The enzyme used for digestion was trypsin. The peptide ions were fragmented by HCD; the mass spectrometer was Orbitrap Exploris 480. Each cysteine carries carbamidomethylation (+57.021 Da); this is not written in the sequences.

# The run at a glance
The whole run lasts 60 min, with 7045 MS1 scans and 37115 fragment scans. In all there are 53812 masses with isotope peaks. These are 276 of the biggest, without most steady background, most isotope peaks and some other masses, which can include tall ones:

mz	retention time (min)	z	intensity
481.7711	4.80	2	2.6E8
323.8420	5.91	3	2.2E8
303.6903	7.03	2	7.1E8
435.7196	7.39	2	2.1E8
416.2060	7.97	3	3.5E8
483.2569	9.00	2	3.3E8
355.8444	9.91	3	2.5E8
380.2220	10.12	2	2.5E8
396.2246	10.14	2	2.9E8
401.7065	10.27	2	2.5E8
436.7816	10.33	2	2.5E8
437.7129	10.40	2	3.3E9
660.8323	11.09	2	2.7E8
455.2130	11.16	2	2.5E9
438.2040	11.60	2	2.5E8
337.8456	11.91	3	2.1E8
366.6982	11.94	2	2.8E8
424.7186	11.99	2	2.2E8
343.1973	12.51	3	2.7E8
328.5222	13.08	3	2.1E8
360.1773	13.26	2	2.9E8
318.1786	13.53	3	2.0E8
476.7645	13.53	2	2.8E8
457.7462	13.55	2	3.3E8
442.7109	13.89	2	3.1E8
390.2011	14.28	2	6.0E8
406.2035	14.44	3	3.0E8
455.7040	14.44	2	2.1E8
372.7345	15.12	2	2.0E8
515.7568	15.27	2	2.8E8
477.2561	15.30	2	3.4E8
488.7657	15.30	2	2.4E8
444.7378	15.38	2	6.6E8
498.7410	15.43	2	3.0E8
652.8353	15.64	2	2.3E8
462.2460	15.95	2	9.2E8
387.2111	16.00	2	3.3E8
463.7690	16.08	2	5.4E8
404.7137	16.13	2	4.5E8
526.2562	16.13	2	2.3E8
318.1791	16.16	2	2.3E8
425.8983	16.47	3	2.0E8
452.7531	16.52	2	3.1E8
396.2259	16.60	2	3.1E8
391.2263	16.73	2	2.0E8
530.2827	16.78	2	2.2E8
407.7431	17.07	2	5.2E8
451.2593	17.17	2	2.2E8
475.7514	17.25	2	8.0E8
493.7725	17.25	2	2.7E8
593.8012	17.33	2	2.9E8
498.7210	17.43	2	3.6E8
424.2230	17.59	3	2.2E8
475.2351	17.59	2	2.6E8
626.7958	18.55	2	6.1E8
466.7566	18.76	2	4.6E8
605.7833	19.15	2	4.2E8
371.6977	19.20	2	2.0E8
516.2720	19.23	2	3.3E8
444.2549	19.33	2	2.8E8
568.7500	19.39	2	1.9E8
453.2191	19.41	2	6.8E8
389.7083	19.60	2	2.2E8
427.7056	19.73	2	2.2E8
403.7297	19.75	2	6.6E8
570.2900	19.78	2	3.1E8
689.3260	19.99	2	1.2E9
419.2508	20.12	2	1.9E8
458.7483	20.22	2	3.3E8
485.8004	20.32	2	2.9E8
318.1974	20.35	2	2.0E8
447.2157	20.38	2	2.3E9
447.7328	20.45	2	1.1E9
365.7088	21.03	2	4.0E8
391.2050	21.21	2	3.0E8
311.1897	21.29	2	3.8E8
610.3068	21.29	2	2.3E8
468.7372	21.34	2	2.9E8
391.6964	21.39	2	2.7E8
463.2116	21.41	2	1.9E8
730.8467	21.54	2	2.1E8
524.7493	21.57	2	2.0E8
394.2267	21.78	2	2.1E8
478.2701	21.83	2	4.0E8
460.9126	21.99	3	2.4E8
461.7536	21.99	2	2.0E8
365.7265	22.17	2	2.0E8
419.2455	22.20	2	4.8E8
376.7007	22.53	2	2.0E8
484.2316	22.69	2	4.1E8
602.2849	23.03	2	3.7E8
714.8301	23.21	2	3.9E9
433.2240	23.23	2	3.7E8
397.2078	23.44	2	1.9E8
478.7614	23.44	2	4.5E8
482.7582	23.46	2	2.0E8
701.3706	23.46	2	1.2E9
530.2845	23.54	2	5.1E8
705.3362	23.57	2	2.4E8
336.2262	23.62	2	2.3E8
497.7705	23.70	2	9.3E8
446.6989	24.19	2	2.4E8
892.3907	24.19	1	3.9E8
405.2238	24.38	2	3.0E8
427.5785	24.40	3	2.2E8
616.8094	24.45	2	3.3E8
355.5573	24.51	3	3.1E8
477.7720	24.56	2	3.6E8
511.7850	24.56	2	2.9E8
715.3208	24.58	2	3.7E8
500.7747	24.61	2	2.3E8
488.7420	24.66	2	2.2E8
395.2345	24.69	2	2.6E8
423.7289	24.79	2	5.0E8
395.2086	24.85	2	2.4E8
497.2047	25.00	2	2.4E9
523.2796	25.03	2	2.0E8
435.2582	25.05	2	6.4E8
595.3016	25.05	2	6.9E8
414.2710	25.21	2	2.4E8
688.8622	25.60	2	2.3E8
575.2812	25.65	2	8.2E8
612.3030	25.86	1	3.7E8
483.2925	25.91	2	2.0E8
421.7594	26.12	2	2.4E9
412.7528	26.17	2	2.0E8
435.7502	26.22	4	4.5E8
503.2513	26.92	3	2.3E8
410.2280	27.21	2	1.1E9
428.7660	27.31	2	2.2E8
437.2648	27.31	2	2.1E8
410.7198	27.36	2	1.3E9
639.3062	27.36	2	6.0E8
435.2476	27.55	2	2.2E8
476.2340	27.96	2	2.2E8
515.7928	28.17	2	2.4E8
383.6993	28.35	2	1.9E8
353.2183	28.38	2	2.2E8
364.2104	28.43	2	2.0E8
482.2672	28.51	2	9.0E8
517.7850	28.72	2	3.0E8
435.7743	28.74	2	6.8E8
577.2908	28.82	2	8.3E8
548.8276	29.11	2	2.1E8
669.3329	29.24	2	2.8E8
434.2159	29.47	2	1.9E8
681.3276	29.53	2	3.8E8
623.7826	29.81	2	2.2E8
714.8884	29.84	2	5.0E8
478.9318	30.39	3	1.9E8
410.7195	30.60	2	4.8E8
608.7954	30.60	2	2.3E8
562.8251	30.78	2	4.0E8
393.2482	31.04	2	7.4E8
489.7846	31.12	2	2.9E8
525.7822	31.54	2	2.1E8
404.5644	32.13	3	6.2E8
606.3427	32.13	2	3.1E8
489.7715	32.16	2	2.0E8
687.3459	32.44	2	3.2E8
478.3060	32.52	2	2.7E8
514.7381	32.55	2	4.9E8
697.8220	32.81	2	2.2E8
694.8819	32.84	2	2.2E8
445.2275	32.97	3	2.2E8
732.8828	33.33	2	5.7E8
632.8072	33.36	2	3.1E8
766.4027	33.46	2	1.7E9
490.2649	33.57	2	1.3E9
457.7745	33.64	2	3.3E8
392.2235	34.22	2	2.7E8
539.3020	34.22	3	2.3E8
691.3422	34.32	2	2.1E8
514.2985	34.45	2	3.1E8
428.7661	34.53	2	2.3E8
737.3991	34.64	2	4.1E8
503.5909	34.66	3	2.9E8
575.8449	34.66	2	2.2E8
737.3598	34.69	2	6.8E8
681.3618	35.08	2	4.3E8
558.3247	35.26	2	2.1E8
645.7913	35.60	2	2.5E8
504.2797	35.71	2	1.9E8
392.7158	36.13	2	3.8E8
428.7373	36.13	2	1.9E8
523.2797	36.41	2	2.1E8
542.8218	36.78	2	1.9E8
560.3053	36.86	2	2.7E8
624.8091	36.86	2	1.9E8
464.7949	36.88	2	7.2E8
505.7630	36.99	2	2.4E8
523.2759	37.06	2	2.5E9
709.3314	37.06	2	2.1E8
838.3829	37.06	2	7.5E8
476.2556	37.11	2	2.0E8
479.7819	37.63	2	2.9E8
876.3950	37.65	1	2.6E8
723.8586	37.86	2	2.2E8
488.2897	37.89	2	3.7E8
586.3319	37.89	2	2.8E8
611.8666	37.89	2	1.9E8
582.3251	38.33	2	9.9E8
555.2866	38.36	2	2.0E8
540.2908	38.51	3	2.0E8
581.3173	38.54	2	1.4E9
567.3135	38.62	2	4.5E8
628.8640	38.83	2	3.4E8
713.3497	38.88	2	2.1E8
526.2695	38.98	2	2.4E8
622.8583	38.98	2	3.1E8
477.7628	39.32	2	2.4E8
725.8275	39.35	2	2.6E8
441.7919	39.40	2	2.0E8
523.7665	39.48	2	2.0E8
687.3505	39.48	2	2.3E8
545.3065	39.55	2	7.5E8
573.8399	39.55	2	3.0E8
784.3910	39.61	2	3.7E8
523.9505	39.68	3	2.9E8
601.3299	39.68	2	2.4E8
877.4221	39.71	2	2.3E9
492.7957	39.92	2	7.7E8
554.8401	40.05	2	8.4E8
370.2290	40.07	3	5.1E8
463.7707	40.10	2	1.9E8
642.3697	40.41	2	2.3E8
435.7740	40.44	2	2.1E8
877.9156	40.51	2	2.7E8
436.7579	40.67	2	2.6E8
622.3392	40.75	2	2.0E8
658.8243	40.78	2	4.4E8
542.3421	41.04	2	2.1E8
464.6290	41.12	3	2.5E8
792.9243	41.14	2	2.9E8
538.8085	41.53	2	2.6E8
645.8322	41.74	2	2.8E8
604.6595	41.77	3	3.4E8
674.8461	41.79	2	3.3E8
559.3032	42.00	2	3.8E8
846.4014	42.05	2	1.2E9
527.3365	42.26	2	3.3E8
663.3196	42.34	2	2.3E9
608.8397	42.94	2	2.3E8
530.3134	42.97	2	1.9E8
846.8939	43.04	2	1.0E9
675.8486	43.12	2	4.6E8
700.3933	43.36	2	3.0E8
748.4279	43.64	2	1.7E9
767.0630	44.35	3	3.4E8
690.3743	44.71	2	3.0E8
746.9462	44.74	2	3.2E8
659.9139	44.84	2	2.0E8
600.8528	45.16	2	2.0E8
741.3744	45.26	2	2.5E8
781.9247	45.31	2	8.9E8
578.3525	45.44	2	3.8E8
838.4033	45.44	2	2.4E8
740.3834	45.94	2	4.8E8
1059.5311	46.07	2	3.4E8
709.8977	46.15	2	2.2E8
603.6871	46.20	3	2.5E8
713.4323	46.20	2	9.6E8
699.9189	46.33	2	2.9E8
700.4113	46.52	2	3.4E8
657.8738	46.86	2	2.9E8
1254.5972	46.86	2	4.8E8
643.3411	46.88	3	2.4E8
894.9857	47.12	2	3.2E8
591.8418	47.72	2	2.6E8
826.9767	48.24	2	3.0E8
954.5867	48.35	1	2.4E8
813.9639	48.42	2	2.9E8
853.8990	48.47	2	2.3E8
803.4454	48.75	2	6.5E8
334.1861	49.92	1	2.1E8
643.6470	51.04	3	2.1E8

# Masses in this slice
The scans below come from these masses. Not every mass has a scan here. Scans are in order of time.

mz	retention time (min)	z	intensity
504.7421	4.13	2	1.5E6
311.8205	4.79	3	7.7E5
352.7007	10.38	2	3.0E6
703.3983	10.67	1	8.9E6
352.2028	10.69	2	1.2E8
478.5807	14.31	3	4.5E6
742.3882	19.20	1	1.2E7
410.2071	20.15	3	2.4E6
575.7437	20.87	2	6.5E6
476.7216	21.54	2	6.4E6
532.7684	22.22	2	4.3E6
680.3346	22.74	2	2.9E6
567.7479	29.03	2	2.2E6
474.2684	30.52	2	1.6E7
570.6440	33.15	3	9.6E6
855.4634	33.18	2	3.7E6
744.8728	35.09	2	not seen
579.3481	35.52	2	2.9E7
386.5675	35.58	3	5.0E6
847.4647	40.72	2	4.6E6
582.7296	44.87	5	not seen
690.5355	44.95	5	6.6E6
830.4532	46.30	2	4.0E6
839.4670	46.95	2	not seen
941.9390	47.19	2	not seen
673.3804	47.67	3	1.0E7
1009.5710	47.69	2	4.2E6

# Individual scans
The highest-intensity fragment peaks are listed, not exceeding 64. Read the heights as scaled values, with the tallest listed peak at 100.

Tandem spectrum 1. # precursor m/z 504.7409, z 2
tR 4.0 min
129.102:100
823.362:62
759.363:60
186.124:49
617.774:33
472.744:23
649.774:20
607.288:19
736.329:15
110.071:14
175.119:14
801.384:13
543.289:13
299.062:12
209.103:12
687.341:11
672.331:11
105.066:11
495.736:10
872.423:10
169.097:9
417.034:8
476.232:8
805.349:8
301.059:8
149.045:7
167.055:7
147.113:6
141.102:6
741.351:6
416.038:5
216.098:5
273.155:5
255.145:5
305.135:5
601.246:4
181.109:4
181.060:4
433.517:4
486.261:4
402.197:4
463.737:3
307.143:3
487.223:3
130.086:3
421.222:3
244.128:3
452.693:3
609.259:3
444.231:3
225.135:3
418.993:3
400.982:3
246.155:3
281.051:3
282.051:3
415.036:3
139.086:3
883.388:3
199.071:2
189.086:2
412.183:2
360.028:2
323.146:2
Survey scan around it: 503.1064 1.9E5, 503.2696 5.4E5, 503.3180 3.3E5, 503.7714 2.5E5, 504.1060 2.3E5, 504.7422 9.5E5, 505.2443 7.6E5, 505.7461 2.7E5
Assigned peaks: 175.12 is y1 +R; 421.22 is y3 +VM[+15.9949]; 607.29 is y5 +GE; 736.33 is y6 +E; 823.36 is y7 +S; 412.18 is y7^2; 476.23 is y8^2 +K; 186.12 is b2 +GK; 273.16 is b3 +S; 402.20 is b4 +E; 543.29 is y5-CH4SO; 672.33 is y6-CH4SO; 759.36 is y7-CH4SO; 805.35 is y7-H2O; 444.23 is y8-CH4SO^2; 169.10 is b2-NH3; 255.15 is b3-H2O; 472.74 is p-CH4SO^2; 495.74 is p-H2O^2
Top candidate: GKSEGEVM[+15.9949]R, confident

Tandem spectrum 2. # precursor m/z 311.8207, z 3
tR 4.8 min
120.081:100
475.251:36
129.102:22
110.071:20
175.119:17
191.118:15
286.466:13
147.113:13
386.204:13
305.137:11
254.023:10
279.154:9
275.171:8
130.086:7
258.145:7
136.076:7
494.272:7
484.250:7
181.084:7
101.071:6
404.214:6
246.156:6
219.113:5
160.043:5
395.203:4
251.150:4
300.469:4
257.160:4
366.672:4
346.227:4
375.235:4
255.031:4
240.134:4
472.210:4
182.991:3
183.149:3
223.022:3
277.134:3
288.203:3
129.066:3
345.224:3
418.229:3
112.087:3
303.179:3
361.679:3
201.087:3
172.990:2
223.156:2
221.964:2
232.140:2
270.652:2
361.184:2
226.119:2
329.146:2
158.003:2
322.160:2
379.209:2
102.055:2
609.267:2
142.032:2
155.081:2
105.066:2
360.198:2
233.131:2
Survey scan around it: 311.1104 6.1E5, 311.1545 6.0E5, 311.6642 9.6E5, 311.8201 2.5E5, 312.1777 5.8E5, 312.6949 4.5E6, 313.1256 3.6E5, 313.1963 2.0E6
Assigned peaks: 175.12 is y1 +R; 472.21 is y3 +CH; 609.27 is y4 +H; 305.14 is y4^2; 361.68 is y5^2 +L; 110.07 is imm H; 112.09 is imm R-NH3
Top candidate: NPLHCHR, probable

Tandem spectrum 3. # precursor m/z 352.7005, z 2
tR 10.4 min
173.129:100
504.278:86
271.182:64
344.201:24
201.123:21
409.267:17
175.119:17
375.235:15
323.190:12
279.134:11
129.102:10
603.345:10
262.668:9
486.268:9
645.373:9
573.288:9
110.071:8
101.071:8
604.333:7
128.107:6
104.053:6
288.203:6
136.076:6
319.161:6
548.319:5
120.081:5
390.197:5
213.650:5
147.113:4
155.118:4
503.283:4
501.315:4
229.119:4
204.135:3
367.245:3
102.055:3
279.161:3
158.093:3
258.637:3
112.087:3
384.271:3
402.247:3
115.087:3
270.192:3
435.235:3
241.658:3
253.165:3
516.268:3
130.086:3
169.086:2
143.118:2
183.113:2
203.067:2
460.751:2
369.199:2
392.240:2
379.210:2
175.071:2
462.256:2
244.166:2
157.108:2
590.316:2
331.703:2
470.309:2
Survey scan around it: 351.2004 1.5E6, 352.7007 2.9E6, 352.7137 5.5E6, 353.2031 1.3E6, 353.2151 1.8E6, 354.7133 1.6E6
Assigned peaks: 147.11 is y1 +K; 204.14 is y2 +G; 319.16 is y3 +D; 390.20 is y4 +A; 503.28 is y5 +L; 604.33 is y6 +T; 201.12 is b2 +VT; 129.10 is y1-H2O; 130.09 is y1-NH3; 183.11 is b2-H2O; 173.13 is a2
Top candidate: VTLADGK at M+1, probable

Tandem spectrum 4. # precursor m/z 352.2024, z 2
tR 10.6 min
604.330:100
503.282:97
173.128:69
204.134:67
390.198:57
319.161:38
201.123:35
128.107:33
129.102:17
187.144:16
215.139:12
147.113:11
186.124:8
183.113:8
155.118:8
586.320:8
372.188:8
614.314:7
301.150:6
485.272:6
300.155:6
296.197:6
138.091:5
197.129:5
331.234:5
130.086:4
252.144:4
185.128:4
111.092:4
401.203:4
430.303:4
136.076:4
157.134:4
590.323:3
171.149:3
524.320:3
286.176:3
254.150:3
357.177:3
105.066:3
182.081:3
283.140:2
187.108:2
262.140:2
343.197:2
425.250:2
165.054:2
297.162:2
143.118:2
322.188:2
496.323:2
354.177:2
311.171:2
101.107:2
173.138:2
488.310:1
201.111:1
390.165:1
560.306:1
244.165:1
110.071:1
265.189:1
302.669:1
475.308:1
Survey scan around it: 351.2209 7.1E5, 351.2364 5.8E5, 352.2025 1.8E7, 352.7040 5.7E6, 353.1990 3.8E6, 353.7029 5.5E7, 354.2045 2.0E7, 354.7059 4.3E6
Assigned peaks: 147.11 is y1 +K; 204.13 is y2 +G; 319.16 is y3 +D; 390.20 is y4 +A; 503.28 is y5 +L; 252.14 is y5^2; 604.33 is y6 +T; 302.67 is y6^2; 201.12 is b2 +VT; 129.10 is y1-H2O; 130.09 is y1-NH3; 186.12 is y2-H2O; 187.11 is y2-NH3; 301.15 is y3-H2O; 372.19 is y4-H2O; 485.27 is y5-H2O; 586.32 is y6-H2O; 183.11 is b2-H2O; 296.20 is b3-H2O; 173.13 is a2; 343.20 is p-H2O^2; 157.13 is int(LA-CO); 185.13 is int(LA); 187.14 is int(TL-CO); 197.13 is int(TL-H2O); 215.14 is int(TL); 286.18 is int(TLA); 300.16 is int(LAD); 357.18 is int(LADG); 401.20 is int(TLAD); 101.11 is imm K
Top candidate: VTLADGK, confident

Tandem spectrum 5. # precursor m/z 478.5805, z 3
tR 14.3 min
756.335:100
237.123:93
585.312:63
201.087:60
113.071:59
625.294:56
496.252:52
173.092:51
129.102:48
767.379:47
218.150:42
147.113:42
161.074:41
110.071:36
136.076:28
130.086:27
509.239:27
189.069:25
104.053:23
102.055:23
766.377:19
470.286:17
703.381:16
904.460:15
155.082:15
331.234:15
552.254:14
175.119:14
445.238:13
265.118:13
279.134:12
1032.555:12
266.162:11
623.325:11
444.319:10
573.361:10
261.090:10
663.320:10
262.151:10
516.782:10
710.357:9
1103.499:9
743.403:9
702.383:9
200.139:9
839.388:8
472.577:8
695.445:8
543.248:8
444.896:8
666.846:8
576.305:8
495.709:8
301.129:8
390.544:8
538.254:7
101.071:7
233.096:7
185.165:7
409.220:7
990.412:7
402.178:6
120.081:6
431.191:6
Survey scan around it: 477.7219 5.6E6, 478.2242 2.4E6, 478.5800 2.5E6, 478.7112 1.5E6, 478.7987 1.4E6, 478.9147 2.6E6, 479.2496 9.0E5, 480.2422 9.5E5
Assigned peaks: 147.11 is y1 +K; 218.15 is y2 +A; 331.23 is y3 +I; 444.32 is y4 +L; 573.36 is y5 +E; 904.46 is y8 +ESD; 1032.56 is y9 +K; 516.78 is y9^2; 585.31 is y10^2 +H; 390.54 is y10^3; 666.85 is y11^2 +Y; 444.90 is y11^3; 265.12 is b2 +TY; 402.18 is b3 +H; 431.19 is b7^2; 990.41 is b8 +E; 495.71 is b8^2; 1103.50 is b9 +L; 552.25 is b9^2; 129.10 is y1-H2O; 130.09 is y1-NH3; 200.14 is y2-H2O; 576.31 is y10-H2O^2; 543.25 is b9-H2O^2; 237.12 is a2; 472.58 is p-H2O^3; 102.06 is imm E; 110.07 is imm H; 136.08 is imm Y
Top candidate: TYHKESDELIAK, confident

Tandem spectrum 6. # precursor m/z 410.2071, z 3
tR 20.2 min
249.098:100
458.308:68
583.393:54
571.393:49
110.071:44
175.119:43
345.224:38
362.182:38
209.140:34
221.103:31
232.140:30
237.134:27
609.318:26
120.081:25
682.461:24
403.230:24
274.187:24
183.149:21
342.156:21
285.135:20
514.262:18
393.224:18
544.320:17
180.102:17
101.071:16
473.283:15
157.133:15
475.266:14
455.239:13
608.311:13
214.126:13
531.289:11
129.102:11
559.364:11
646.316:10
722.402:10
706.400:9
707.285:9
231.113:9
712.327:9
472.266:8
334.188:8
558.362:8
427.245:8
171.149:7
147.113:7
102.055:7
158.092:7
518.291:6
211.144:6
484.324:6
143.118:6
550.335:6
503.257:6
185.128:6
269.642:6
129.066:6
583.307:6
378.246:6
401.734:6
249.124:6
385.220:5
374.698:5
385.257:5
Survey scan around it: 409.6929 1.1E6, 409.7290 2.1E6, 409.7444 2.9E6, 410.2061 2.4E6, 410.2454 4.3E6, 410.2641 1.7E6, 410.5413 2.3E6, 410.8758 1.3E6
Assigned peaks: 175.12 is y1 +R; 274.19 is y2 +V; 403.23 is y3 +E; 531.29 is y4 +Q; 646.32 is y5 +D; 285.14 is b2 +FH; 342.16 is b3 +G; 455.24 is b4 +L; 158.09 is y1-NH3; 385.22 is y3-H2O; 514.26 is y4-NH3; 427.25 is a4; 101.07 is imm Q; 102.06 is imm E; 110.07 is imm H; 120.08 is imm F
Top candidate: FHGLQDQEVR, confident
Probably co-isolated: HVVVPLR/2 at m/z 410.26, with 237.13 is b2; 385.26 is y3; 484.32 is y4; 583.39 is y5; 682.46 is y6

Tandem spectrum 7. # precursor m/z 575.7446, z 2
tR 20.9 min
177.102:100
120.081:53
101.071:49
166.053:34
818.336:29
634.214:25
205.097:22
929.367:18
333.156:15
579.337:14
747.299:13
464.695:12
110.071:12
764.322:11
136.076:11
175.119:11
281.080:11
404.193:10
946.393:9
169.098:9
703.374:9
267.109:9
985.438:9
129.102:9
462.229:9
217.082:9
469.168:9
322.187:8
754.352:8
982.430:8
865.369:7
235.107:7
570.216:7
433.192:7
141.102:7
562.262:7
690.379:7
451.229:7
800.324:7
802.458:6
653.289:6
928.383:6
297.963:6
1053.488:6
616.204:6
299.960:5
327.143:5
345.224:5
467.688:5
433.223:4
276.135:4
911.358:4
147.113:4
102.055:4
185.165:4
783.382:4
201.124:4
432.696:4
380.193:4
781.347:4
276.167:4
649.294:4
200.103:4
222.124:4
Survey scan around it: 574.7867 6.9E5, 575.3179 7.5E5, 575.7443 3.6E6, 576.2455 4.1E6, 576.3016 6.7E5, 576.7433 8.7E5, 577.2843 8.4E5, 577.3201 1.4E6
Assigned peaks: 166.05 is y1 +M[+15.9949]; 281.08 is y2 +D; 634.21 is y5 +HES; 747.30 is y6 +I; 818.34 is y7 +A; 946.39 is y8 +Q; 205.10 is b2 +GF; 333.16 is b3 +Q; 404.19 is b4 +A; 783.38 is b7 +IHE; 985.44 is b9 +SD; 217.08 is y2-CH4SO; 570.22 is y5-CH4SO; 616.20 is y5-H2O; 800.32 is y7-H2O; 928.38 is y8-H2O; 929.37 is y8-NH3; 464.70 is y8-H2O^2; 177.10 is a2; 200.10 is int(QA); 267.11 is int(HE); 276.14 is int(FQ); 322.19 is int(AIH); 380.19 is int(IHE); 451.23 is int(AIHE); 469.17 is int(HESD); 101.07 is imm Q; 102.06 is imm E; 110.07 is imm H; 120.08 is imm F
Top candidate: GFQAIHESDM[+15.9949], confident

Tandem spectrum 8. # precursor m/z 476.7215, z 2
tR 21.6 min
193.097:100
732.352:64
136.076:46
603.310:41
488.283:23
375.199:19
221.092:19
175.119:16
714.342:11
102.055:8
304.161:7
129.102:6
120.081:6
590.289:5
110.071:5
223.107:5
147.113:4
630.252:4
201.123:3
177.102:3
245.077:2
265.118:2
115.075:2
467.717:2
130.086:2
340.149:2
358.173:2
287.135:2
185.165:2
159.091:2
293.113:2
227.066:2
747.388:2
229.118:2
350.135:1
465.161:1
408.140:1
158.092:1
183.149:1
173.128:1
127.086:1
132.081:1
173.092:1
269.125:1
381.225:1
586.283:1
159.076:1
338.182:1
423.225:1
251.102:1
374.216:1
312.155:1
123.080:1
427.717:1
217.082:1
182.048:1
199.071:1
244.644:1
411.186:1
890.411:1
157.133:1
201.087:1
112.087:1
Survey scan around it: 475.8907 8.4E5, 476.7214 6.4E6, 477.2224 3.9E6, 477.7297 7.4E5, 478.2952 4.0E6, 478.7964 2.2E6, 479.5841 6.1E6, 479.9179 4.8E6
Assigned peaks: 175.12 is y1 +R; 304.16 is y2 +E; 375.20 is y3 +A; 488.28 is y4 +L; 244.64 is y4^2; 603.31 is y5 +D; 732.35 is y6 +E; 221.09 is b2 +GY; 350.14 is b3 +E; 465.16 is b4 +D; 158.09 is y1-NH3; 287.14 is y2-NH3; 358.17 is y3-NH3; 586.28 is y5-NH3; 714.34 is y6-H2O; 193.10 is a2; 467.72 is p-H2O^2; 173.09 is int(AE-CO); 201.09 is int(AE); 201.12 is int(DL-CO); 217.08 is int(ED-CO); 227.07 is int(ED-H2O); 229.12 is int(DL); 245.08 is int(ED); 265.12 is int(YE-CO); 293.11 is int(YE); 408.14 is int(YED); 102.06 is imm E; 112.09 is imm R-NH3; 136.08 is imm Y
Top candidate: GYEDLAER, confident

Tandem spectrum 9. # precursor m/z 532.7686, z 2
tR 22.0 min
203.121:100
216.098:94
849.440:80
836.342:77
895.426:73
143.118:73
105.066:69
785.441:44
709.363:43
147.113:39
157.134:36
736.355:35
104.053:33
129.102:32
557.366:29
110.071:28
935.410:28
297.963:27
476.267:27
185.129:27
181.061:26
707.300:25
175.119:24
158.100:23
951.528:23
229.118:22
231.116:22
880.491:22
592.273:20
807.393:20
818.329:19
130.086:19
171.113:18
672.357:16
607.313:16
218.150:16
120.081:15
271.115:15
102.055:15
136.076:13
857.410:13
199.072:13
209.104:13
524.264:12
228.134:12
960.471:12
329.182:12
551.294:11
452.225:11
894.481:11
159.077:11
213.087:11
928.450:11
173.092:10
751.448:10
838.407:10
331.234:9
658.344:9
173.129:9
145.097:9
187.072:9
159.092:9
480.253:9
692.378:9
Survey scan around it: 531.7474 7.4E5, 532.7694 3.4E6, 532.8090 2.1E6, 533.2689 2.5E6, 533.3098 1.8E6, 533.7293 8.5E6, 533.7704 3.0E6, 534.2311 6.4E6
Assigned peaks: 147.11 is y1 +K; 218.15 is y2 +A; 331.23 is y3 +L; 607.31 is y5 +EM[+15.9949]; 736.36 is y6 +E; 849.44 is y7 +L; 216.10 is b2 +SQ; 329.18 is b3 +L; 129.10 is y1-H2O; 130.09 is y1-NH3; 672.36 is y6-CH4SO; 785.44 is y7-CH4SO; 960.47 is y8-NH3; 199.07 is b2-NH3; 102.06 is imm E; 104.05 is imm M
Top candidate: SQLEEM[+15.9949]LAK, confident

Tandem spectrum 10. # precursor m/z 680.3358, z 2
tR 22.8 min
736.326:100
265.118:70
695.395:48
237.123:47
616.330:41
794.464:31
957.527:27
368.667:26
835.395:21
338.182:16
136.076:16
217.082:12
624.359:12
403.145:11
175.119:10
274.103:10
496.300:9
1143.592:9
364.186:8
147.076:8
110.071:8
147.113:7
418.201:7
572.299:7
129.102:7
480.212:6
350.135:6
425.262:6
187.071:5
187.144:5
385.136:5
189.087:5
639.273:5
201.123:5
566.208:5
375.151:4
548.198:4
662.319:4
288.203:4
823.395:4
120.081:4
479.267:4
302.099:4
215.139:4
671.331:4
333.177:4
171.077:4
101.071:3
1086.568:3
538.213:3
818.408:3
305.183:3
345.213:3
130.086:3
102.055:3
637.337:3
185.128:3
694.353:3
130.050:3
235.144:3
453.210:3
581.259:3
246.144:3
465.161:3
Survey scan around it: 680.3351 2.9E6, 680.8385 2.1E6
Assigned peaks: 175.12 is y1 +R; 288.20 is y2 +L; 425.26 is y3 +H; 496.30 is y4 +A; 624.36 is y5 +Q; 695.40 is y6 +A; 794.46 is y7 +V; 957.53 is y8 +Y; 479.27 is y8^2; 1086.57 is y9 +E; 1143.59 is y10 +G; 572.30 is y10^2; 217.08 is b2 +TD; 274.10 is b3 +G; 403.15 is b4 +E; 566.21 is b5 +Y; 385.14 is b4-H2O; 548.20 is b5-H2O; 189.09 is a2; 375.15 is a4; 538.21 is a5; 671.33 is p-H2O^2; 187.07 is int(GE); 302.10 is int(DGE); 350.14 is int(GEY); 465.16 is int(DGEY); 101.07 is imm Q; 102.06 is imm E; 110.07 is imm H; 136.08 is imm Y
Top candidate: TDGEYVAQAHLR, confident

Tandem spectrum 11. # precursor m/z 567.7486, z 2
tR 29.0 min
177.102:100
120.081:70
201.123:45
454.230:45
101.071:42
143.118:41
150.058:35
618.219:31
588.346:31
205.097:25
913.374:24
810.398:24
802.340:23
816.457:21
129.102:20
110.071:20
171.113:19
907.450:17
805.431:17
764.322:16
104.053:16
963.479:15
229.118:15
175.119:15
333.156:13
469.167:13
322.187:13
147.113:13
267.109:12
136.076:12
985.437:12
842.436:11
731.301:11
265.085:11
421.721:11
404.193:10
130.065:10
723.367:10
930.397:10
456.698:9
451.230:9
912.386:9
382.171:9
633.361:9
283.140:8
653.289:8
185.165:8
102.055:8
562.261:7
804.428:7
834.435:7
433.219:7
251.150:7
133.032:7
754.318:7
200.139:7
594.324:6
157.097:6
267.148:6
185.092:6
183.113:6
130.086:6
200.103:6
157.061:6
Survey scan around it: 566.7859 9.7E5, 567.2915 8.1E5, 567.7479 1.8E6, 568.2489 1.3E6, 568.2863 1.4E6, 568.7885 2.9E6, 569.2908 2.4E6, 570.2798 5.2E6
Compared with scan 7, this peptide measures about 15.99 Da lighter. The peaks in common include that scan's b2, b3, b4 and b9. Moved by the same mass: that scan's y1 to 150.06, y2 to 265.09, y5 to 618.22, y6 to 731.30, y7 to 802.34.
Assigned peaks: 150.06 is y1 +M; 265.09 is y2 +D; 618.22 is y5 +HES; 731.30 is y6 +I; 802.34 is y7 +A; 930.40 is y8 +Q; 205.10 is b2 +GF; 333.16 is b3 +Q; 404.19 is b4 +A; 985.44 is b9; 912.39 is y8-H2O; 913.37 is y8-NH3; 456.70 is y8-H2O^2; 177.10 is a2; 322.19 is int(AIH); 451.23 is int(AIHE); 469.17 is int(HESD); 101.07 is imm Q; 102.06 is imm E; 104.05 is imm M; 110.07 is imm H; 120.08 is imm F
Top candidate: GFQAIHESDM, confident

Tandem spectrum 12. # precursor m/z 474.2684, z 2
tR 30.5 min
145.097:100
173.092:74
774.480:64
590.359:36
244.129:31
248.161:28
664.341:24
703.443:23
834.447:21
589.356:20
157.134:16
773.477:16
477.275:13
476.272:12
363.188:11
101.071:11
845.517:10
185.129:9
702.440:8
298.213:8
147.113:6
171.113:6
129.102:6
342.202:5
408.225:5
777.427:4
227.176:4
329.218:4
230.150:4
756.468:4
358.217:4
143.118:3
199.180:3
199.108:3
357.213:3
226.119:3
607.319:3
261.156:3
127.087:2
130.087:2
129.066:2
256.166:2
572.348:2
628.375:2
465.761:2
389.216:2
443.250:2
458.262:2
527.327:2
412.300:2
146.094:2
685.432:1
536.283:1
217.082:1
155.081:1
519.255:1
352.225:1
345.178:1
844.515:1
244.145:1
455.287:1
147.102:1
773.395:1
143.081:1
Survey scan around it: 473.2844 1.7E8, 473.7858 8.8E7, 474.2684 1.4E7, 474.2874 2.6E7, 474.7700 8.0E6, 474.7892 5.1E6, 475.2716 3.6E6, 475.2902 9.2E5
Assigned peaks: 147.11 is y1 +K; 261.16 is y3 +GG; 408.23 is y4 +F; 536.28 is y5 +Q; 607.32 is y6 +A; 664.34 is y7 +G; 777.43 is y8 +I; 389.22 is y8^2; 834.45 is y9 +G; 171.11 is b2 +IG; 129.10 is y1-H2O; 130.09 is y1-NH3; 244.13 is y3-NH3; 519.26 is y5-NH3; 143.12 is a2; 465.76 is p-NH3^2; 101.07 is imm Q
Top candidate: IGIGAQFGGK, confident
Probably co-isolated: TAAILLDTK/2 at m/z 473.28, with 173.09 is b2; 248.16 is y2; 357.21 is b4; 363.19 is y3; 476.27 is y4; 589.36 is y5; 702.44 is y6; 773.48 is y7; 844.52 is y8

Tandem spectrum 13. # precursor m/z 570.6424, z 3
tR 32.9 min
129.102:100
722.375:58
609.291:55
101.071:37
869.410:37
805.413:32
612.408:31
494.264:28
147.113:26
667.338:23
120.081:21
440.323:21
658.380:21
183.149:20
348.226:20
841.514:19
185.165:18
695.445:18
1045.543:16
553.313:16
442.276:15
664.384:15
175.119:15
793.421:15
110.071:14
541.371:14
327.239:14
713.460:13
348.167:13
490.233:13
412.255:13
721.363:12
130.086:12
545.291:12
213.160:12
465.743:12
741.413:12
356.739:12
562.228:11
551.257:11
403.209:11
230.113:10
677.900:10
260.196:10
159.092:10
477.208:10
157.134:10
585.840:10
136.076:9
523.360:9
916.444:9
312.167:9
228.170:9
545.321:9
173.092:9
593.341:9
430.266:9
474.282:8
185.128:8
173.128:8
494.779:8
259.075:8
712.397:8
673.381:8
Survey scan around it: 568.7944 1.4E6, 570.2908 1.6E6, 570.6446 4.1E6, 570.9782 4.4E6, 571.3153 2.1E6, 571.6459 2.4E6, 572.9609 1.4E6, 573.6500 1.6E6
Assigned peaks: 147.11 is y1 +K; 260.20 is y2 +I; 494.26 is y4 +SM[+15.9949]; 609.29 is y5 +D; 722.38 is y6 +L; 869.41 is y7 +M[+15.9949]; 228.17 is b2 +KV; 327.24 is b3 +V; 440.32 is b4 +I; 541.37 is b5 +T; 612.41 is b6 +A; 713.46 is b7 +T; 841.51 is b8 +Q; 494.78 is b9^2 +M[+15.9949]; 129.10 is y1-H2O; 130.09 is y1-NH3; 430.27 is y4-CH4SO; 545.29 is y5-CH4SO; 658.38 is y6-CH4SO; 805.41 is y7-CH4SO; 490.23 is y8-H2O^2; 523.36 is b5-H2O; 695.45 is b7-H2O; 348.23 is b7-H2O^2; 412.26 is b8-H2O^2; 101.07 is imm Q
Top candidate: KVVITATQM[+15.9949]LDSM[+15.9949]IK, confident

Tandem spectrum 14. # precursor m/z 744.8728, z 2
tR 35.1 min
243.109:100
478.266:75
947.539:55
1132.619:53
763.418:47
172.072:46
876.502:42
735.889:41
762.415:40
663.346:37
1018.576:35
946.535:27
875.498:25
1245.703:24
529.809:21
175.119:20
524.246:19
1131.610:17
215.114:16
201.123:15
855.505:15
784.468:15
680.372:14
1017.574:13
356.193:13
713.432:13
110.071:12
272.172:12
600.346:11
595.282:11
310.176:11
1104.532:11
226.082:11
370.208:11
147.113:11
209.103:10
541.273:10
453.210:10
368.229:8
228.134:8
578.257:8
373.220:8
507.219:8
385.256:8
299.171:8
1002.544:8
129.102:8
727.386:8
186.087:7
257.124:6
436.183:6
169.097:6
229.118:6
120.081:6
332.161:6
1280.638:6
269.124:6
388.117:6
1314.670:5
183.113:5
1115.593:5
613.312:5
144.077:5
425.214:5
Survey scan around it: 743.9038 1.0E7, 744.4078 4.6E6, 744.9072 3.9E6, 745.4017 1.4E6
Assigned peaks: no assignments
Top candidate: no reliable match
Part of the spectrum fits: NGALNAAIVGQPAYK/2 at m/z 743.91, with 147.11 is y1; 172.07 is b2; 243.11 is b3; 310.18 is y2; 356.19 is b4; 478.27 is y4; 541.27 is b6; 663.35 is y6; 762.42 is y7; 875.50 is y8; 946.54 is y9; 1017.57 is y10; 1131.61 is y11

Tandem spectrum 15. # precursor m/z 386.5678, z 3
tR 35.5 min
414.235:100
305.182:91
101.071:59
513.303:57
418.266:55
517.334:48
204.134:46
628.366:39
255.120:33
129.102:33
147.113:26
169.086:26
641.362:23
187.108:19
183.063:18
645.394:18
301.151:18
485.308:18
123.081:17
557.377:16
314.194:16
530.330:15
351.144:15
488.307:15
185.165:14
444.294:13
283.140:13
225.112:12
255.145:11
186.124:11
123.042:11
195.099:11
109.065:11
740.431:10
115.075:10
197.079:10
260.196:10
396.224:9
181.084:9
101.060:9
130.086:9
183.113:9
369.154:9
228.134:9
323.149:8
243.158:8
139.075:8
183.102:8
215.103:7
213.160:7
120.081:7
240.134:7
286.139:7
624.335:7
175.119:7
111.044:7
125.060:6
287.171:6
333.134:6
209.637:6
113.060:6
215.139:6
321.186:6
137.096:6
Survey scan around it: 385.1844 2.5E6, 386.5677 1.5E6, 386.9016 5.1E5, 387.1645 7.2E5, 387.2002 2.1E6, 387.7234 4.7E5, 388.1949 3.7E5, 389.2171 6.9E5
Assigned peaks: 147.11 is y1 +K; 204.13 is y2 +G; 305.18 is y3 +T; 418.27 is y4 +I; 209.64 is y4^2; 517.33 is y5 +V; 645.39 is y6 +Q; 186.12 is b2 +KG; 301.15 is b3 +D; 414.24 is b4 +L; 513.30 is b5 +V; 641.36 is b6 +Q; 321.19 is b6^2; 740.43 is b7 +V; 129.10 is y1-H2O; 130.09 is y1-NH3; 187.11 is y2-NH3; 287.17 is y3-H2O; 628.37 is y6-NH3; 314.19 is y6-H2O^2; 283.14 is b3-H2O; 396.22 is b4-H2O; 624.34 is b6-NH3; 485.31 is a5; 185.17 is int(LV-CO); 213.16 is int(LV); 215.14 is int(IT); 228.13 is int(VQ); 286.14 is int(GDL); 101.07 is imm Q
Top candidate: KGDLVQVITGK, confident

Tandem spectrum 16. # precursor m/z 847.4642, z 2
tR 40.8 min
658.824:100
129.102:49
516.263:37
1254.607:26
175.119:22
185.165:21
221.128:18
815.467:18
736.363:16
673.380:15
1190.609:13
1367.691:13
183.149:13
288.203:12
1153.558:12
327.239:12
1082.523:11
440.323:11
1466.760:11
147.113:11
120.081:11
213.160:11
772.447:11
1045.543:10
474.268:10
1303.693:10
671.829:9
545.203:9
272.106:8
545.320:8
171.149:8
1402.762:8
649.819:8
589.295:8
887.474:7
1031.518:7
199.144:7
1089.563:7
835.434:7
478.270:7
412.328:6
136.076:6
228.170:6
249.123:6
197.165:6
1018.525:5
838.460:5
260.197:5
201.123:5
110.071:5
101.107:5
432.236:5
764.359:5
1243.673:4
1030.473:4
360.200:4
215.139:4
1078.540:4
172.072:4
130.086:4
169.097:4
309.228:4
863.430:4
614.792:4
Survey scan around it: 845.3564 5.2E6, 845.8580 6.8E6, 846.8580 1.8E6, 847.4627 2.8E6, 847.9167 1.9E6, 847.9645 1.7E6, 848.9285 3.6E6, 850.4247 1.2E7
Relative to scan 13, the neutral mass is about 15.99 Da lighter. The peaks in common include scan 13's b2, b3, b4, y1 and y2. Shifted by that mass: that scan's y4 to 478.27.
Assigned peaks: 147.11 is y1 +K; 260.20 is y2 +I; 478.27 is y4 +SM; 1082.52 is y9; 1153.56 is y10 +A; 1254.61 is y11 +T; 1367.69 is y12 +I; 1466.76 is y13 +V; 228.17 is b2 +KV; 327.24 is b3 +V; 440.32 is b4 +I; 1303.69 is b12; 129.10 is y1-H2O; 130.09 is y1-NH3; 1018.53 is y9-CH4SO; 1089.56 is y10-CH4SO; 1190.61 is y11-CH4SO; 1402.76 is y13-CH4SO; 309.23 is b3-H2O; 101.11 is a1; 412.33 is a4; 815.47 is p-CH4SO^2; 838.46 is p-H2O^2
Top candidate: KVVITATQM[+15.9949]LDSMIK, confident

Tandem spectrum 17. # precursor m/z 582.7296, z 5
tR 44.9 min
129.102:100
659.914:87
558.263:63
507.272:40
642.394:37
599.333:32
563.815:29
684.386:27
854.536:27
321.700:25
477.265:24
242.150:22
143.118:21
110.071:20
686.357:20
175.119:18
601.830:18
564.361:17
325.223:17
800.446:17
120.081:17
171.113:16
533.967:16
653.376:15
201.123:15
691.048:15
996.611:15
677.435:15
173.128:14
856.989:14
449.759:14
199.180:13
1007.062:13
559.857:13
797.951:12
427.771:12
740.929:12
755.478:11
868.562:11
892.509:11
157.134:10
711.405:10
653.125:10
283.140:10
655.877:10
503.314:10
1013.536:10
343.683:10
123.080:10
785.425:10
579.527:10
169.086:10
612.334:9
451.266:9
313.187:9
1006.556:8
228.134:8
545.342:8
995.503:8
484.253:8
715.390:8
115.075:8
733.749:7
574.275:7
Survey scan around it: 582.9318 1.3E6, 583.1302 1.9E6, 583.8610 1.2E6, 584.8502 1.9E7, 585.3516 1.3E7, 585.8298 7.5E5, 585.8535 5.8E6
Assigned peaks: 175.12 is y1 +R; 558.26 is y5; 686.36 is y6 +K; 343.68 is y6^2; 785.43 is y7 +V; 449.76 is y8^2 +L; 1013.54 is y9 +D; 507.27 is y9^2; 563.82 is y10^2 +I; 599.33 is y11^2 +A; 655.88 is y12^2 +L; 684.39 is y13^2 +G; 740.93 is y14^2 +L; 797.95 is y15^2 +N; 691.05 is y19^3; 733.75 is y20^3 +K; 612.33 is b6; 711.41 is b7 +V; 601.83 is b11^2; 715.39 is b13^2 +IN; 477.27 is b13^3; 800.45 is b15^2 +LG; 533.97 is b15^3; 856.99 is b16^2 +L; 892.51 is b17^2 +A; 1006.56 is b19^2 +ID; 283.14 is b3-H2O; 143.12 is int(LG-CO); 171.11 is int(LG); 228.13 is int(IN); 242.15 is int(GLA); 325.22 is int(VKP); 110.07 is imm H; 1007.06 is b19^2+i
Top candidate: DGKPTLVKPEHINLGLAIDLVKPNGDR, confident

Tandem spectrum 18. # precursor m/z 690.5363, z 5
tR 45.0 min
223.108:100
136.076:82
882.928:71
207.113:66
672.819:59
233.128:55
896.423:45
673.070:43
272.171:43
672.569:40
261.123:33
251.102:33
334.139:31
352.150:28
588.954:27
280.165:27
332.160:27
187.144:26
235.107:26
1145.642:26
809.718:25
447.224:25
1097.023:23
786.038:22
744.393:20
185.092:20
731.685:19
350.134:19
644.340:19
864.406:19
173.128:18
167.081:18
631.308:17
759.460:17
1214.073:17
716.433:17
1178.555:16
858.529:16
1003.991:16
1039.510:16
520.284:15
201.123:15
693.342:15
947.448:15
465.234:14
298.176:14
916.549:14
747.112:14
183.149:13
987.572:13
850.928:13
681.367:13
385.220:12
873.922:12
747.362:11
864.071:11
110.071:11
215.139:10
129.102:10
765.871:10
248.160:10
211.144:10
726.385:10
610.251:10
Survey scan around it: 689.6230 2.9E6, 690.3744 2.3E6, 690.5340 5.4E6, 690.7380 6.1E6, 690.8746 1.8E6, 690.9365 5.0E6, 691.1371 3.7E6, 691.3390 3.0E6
Assigned peaks: 248.16 is y2 +TK; 385.22 is y3 +H; 765.87 is y12^2; 882.93 is y14^2 +PH; 588.95 is y14^3; 947.45 is y15^2 +E; 1003.99 is y16^2 +L; 1039.51 is y17^2 +A; 693.34 is y17^3; 1097.02 is y18^2 +D; 731.69 is y18^3; 1178.56 is y19^2 +Y; 786.04 is y19^3; 1214.07 is y20^2 +A; 809.72 is y20^3; 864.07 is y21^3 +Y; 896.42 is y22^3 +P; 251.10 is b2 +SY; 352.15 is b3 +T; 465.23 is b4 +L; 129.10 is y1-H2O; 850.93 is y14-CH4SO^2; 873.92 is y14-H2O^2; 334.14 is b3-H2O; 447.22 is b4-H2O; 631.31 is b6-H2O; 744.39 is b7-H2O; 223.11 is a2; 167.08 is int(PS-H2O); 173.13 is int(SL-CO); 183.15 is int(LP-CO); 185.09 is int(PS); 187.14 is int(TL-CO); 201.12 is int(SL); 211.14 is int(LP); 215.14 is int(TL); 233.13 is int(PY-CO); 261.12 is int(PY); 280.17 is int(LPS-H2O); 298.18 is int(LPS); 332.16 is int(PYA); 350.13 is int(AYD); 610.25 is int(PYAYD); 110.07 is imm H; 136.08 is imm Y; 864.41 is y21^3+i
Top candidate: SYTLPSLPYAYDALEPHFDKQTM[+15.9949]EIHHTK, confident
Probably co-isolated: SFGTEVTVIEGLK/2 at m/z 690.37, with 235.11 is b2; 759.46 is y7; 858.53 is y8; 987.57 is y9; 1145.64 is y11

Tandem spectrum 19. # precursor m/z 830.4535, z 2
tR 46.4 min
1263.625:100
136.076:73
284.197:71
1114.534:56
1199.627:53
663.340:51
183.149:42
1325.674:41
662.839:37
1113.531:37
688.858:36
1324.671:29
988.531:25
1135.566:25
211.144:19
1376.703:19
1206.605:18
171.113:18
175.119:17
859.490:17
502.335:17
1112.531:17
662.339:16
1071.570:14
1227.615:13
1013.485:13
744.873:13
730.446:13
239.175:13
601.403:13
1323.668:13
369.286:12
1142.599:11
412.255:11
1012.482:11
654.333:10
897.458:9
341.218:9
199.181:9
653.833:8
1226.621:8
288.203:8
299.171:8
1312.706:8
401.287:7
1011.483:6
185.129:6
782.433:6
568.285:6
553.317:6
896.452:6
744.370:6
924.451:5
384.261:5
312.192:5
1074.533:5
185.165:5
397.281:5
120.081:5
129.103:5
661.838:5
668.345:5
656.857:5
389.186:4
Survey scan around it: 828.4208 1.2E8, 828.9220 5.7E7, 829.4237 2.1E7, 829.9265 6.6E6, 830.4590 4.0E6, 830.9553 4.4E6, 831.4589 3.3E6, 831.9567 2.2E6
Assigned peaks: 175.12 is y1 +R; 288.20 is y2 +L; 401.29 is y3 +L; 502.34 is y4 +T; 601.40 is y5 +V; 730.45 is y6 +E; 859.49 is y7 +E; 988.53 is y8 +E; 1135.57 is y9 +M[+15.9949]; 568.29 is y9^2; 1206.61 is y10 +A; 1263.63 is y11 +G; 1376.70 is y12 +I; 688.86 is y12^2; 171.11 is b2 +IG; 284.20 is b3 +I; 397.28 is b4 +I; 384.26 is y3-NH3; 1071.57 is y9-CH4SO; 1142.60 is y10-CH4SO; 1199.63 is y11-CH4SO; 1312.71 is y12-CH4SO; 656.86 is y12-CH4SO^2; 369.29 is a4; 341.22 is int(GIIG); 389.19 is int(IGAM[+15.9949])
Top candidate: IGIIGAM[+15.9949]EEEVTLLR, confident

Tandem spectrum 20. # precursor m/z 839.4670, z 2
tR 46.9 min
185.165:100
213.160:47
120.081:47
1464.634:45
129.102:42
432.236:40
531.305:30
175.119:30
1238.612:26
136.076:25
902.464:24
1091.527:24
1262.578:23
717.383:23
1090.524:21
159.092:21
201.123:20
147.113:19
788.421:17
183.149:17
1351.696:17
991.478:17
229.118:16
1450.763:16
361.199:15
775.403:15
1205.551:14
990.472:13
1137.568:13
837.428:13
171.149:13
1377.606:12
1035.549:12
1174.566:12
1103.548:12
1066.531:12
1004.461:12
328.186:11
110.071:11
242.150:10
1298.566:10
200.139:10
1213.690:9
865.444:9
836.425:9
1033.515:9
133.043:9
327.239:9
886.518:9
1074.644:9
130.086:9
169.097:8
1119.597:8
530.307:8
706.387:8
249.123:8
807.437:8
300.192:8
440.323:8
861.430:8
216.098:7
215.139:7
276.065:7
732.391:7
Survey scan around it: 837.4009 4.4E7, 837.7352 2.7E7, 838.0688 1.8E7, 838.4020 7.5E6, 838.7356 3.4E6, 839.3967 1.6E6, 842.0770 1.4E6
Relative to scan 16, this peptide measures about 15.99 Da lighter. Shared peaks include scan 16's b3, b4 and y1. Shifted by that mass: scan 16's y9 to 1066.53, y10 to 1137.57, y11 to 1238.61, y12 to 1351.70, y13 to 1450.76.
Assigned peaks: 147.11 is y1 +K; 706.39 is y6; 837.43 is y7 +M; 1066.53 is y9 +TQ; 1137.57 is y10 +A; 1238.61 is y11 +T; 1351.70 is y12 +I; 1450.76 is y13 +V; 327.24 is b3 +KVV; 440.32 is b4 +I; 129.10 is y1-H2O; 130.09 is y1-NH3
Top candidate: KVVITATQMLDSMIK, confident

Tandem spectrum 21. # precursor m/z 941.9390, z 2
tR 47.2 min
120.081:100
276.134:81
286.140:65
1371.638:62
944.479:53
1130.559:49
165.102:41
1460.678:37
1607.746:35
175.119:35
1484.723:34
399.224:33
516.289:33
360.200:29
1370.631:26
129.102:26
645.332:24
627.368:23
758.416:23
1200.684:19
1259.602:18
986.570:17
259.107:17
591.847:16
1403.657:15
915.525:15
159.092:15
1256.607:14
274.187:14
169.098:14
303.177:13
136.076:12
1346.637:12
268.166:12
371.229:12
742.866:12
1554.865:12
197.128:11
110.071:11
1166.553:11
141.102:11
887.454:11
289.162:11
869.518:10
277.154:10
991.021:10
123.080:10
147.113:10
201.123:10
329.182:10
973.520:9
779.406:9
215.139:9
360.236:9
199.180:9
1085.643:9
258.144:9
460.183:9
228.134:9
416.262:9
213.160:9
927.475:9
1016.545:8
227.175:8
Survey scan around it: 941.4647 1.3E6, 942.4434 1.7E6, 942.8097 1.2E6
Assigned peaks: 175.12 is y1 +R; 289.16 is y2 +N; 360.20 is y3 +A; 516.29 is y5 +GV; 645.33 is y6 +E; 758.42 is y7 +L; 887.45 is y8 +E; 944.48 is y9 +G; 1130.56 is y10 +W; 1259.60 is y11 +E; 1346.64 is y12 +S; 1403.66 is y13 +G; 1460.68 is y14 +G; 1607.75 is y15 +F; 276.13 is b2 +FQ; 259.11 is b2-NH3; 228.13 is int(GVA); 460.18 is int(GSEW); 120.08 is imm F; 159.09 is imm W
Top candidate: FQFGGSEWGELEGVANR, confident
Probably co-isolated: GDIIIDGGNTFFQDTIR/2 at m/z 941.47, with 286.14 is b3; 399.22 is b4; 779.41 is y6; 1370.63 is y12

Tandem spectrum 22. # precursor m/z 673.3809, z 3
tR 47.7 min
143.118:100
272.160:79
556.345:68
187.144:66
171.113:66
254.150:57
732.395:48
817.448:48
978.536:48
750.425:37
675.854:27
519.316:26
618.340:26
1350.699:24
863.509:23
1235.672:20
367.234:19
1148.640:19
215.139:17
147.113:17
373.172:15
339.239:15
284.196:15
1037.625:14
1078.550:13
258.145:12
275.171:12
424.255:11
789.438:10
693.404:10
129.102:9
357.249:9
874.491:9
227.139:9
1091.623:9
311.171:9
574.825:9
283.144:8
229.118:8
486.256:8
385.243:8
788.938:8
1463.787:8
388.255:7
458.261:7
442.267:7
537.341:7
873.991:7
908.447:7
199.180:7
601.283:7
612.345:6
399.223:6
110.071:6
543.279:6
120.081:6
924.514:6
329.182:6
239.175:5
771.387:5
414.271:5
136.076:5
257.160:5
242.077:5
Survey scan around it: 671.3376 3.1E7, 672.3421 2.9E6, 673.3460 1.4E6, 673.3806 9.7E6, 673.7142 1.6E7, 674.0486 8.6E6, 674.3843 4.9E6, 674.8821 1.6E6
Assigned peaks: 147.11 is y1 +K; 275.17 is y2 +Q; 388.26 is y3 +L; 556.35 is y5 +PA; 693.40 is y6 +H; 750.43 is y7 +G; 863.51 is y8 +L; 978.54 is y9 +D; 1091.62 is y10 +I; 1148.64 is y11 +G; 574.83 is y11^2; 1235.67 is y12 +S; 618.34 is y12^2; 1350.70 is y13 +D; 675.85 is y13^2; 1463.79 is y14 +L; 732.40 is y14^2; 788.94 is y15^2 +I; 817.45 is y16^2 +G; 873.99 is y17^2 +I; 924.51 is y18^2 +T; 171.11 is b2 +GI; 272.16 is b3 +T; 385.24 is b4 +I; 442.27 is b5 +G; 129.10 is y1-H2O; 257.16 is y2-H2O; 258.15 is y2-NH3; 254.15 is b3-H2O; 367.23 is b4-H2O; 424.26 is b5-H2O; 537.34 is b6-H2O; 143.12 is a2; 357.25 is a4; 414.27 is a5; 187.14 is int(IT-CO); 215.14 is int(IT); 229.12 is int(LD); 284.20 is int(IGI); 373.17 is int(LDSG); 399.22 is int(GILD); 110.07 is imm H; 789.44 is y15^2+i; 874.49 is y17^2+i
Top candidate: GITIGILDSGIDLGHPALQK, confident

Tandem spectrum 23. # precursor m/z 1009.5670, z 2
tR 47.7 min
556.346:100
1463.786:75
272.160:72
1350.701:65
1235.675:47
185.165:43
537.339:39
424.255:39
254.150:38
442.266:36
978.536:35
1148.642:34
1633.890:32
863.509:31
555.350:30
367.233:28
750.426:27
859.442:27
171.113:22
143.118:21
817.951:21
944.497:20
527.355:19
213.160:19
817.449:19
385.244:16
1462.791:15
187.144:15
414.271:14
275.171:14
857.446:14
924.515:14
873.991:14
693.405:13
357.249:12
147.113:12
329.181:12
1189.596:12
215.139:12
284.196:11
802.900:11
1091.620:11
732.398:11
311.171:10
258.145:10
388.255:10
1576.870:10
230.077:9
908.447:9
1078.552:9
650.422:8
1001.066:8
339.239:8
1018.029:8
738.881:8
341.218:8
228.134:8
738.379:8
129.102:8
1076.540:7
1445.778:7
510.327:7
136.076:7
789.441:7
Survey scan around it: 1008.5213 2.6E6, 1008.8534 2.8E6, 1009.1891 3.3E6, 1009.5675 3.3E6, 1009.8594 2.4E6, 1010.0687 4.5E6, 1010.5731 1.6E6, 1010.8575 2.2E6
The same neutral mass as scan 22, in a different charge state and at about the same time. Shared peaks include that scan's y11, y12, y13, y14, y14^2, y16^2, y17^2 and y18^2.
Assigned peaks: 147.11 is y1 +K; 275.17 is y2 +Q; 388.26 is y3 +L; 556.35 is y5 +PA; 693.41 is y6 +H; 750.43 is y7 +G; 863.51 is y8 +L; 978.54 is y9 +D; 1091.62 is y10 +I; 1148.64 is y11 +G; 1235.68 is y12 +S; 1350.70 is y13 +D; 1463.79 is y14 +L; 732.40 is y14^2; 1576.87 is y15 +I; 1633.89 is y16 +G; 817.45 is y16^2; 873.99 is y17^2 +I; 924.52 is y18^2 +T; 171.11 is b2 +GI; 272.16 is b3 +T; 385.24 is b4 +I; 442.27 is b5 +G; 555.35 is b6 +I; 1462.79 is b15; 129.10 is y1-H2O; 258.15 is y2-NH3; 1445.78 is y14-H2O; 254.15 is b3-H2O; 367.23 is b4-H2O; 424.26 is b5-H2O; 537.34 is b6-H2O; 650.42 is b7-H2O; 143.12 is a2; 357.25 is a4; 414.27 is a5; 527.36 is a6; 187.14 is int(IT-CO); 215.14 is int(IT); 284.20 is int(IGI); 817.95 is y16^2+i
Top candidate: GITIGILDSGIDLGHPALQK, confident

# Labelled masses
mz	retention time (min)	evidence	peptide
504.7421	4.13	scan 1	GKSEGEVM[+15.9949]R
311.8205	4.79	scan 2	NPLHCHR
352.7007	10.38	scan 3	VTLADGK at M+1
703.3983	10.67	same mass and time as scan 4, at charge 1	VTLADGK
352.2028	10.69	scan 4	VTLADGK
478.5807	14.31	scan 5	TYHKESDELIAK
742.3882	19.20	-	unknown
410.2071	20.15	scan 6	FHGLQDQEVR
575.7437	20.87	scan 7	GFQAIHESDM[+15.9949]
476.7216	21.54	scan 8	GYEDLAER
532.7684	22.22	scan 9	SQLEEM[+15.9949]LAK
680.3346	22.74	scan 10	TDGEYVAQAHLR
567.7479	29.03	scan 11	GFQAIHESDM
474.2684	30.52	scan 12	IGIGAQFGGK
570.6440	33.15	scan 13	KVVITATQM[+15.9949]LDSM[+15.9949]IK
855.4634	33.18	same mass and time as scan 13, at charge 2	KVVITATQM[+15.9949]LDSM[+15.9949]IK
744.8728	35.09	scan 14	unknown
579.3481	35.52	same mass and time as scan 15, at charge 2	KGDLVQVITGK
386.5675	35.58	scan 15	KGDLVQVITGK
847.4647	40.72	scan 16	KVVITATQM[+15.9949]LDSMIK
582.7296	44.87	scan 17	DGKPTLVKPEHINLGLAIDLVKPNGDR
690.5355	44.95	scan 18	SYTLPSLPYAYDALEPHFDKQTM[+15.9949]EIHHTK
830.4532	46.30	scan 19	IGIIGAM[+15.9949]EEEVTLLR
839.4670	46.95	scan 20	KVVITATQMLDSMIK
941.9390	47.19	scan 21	FQFGGSEWGELEGVANR
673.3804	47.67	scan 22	GITIGILDSGIDLGHPALQK
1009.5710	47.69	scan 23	GITIGILDSGIDLGHPALQK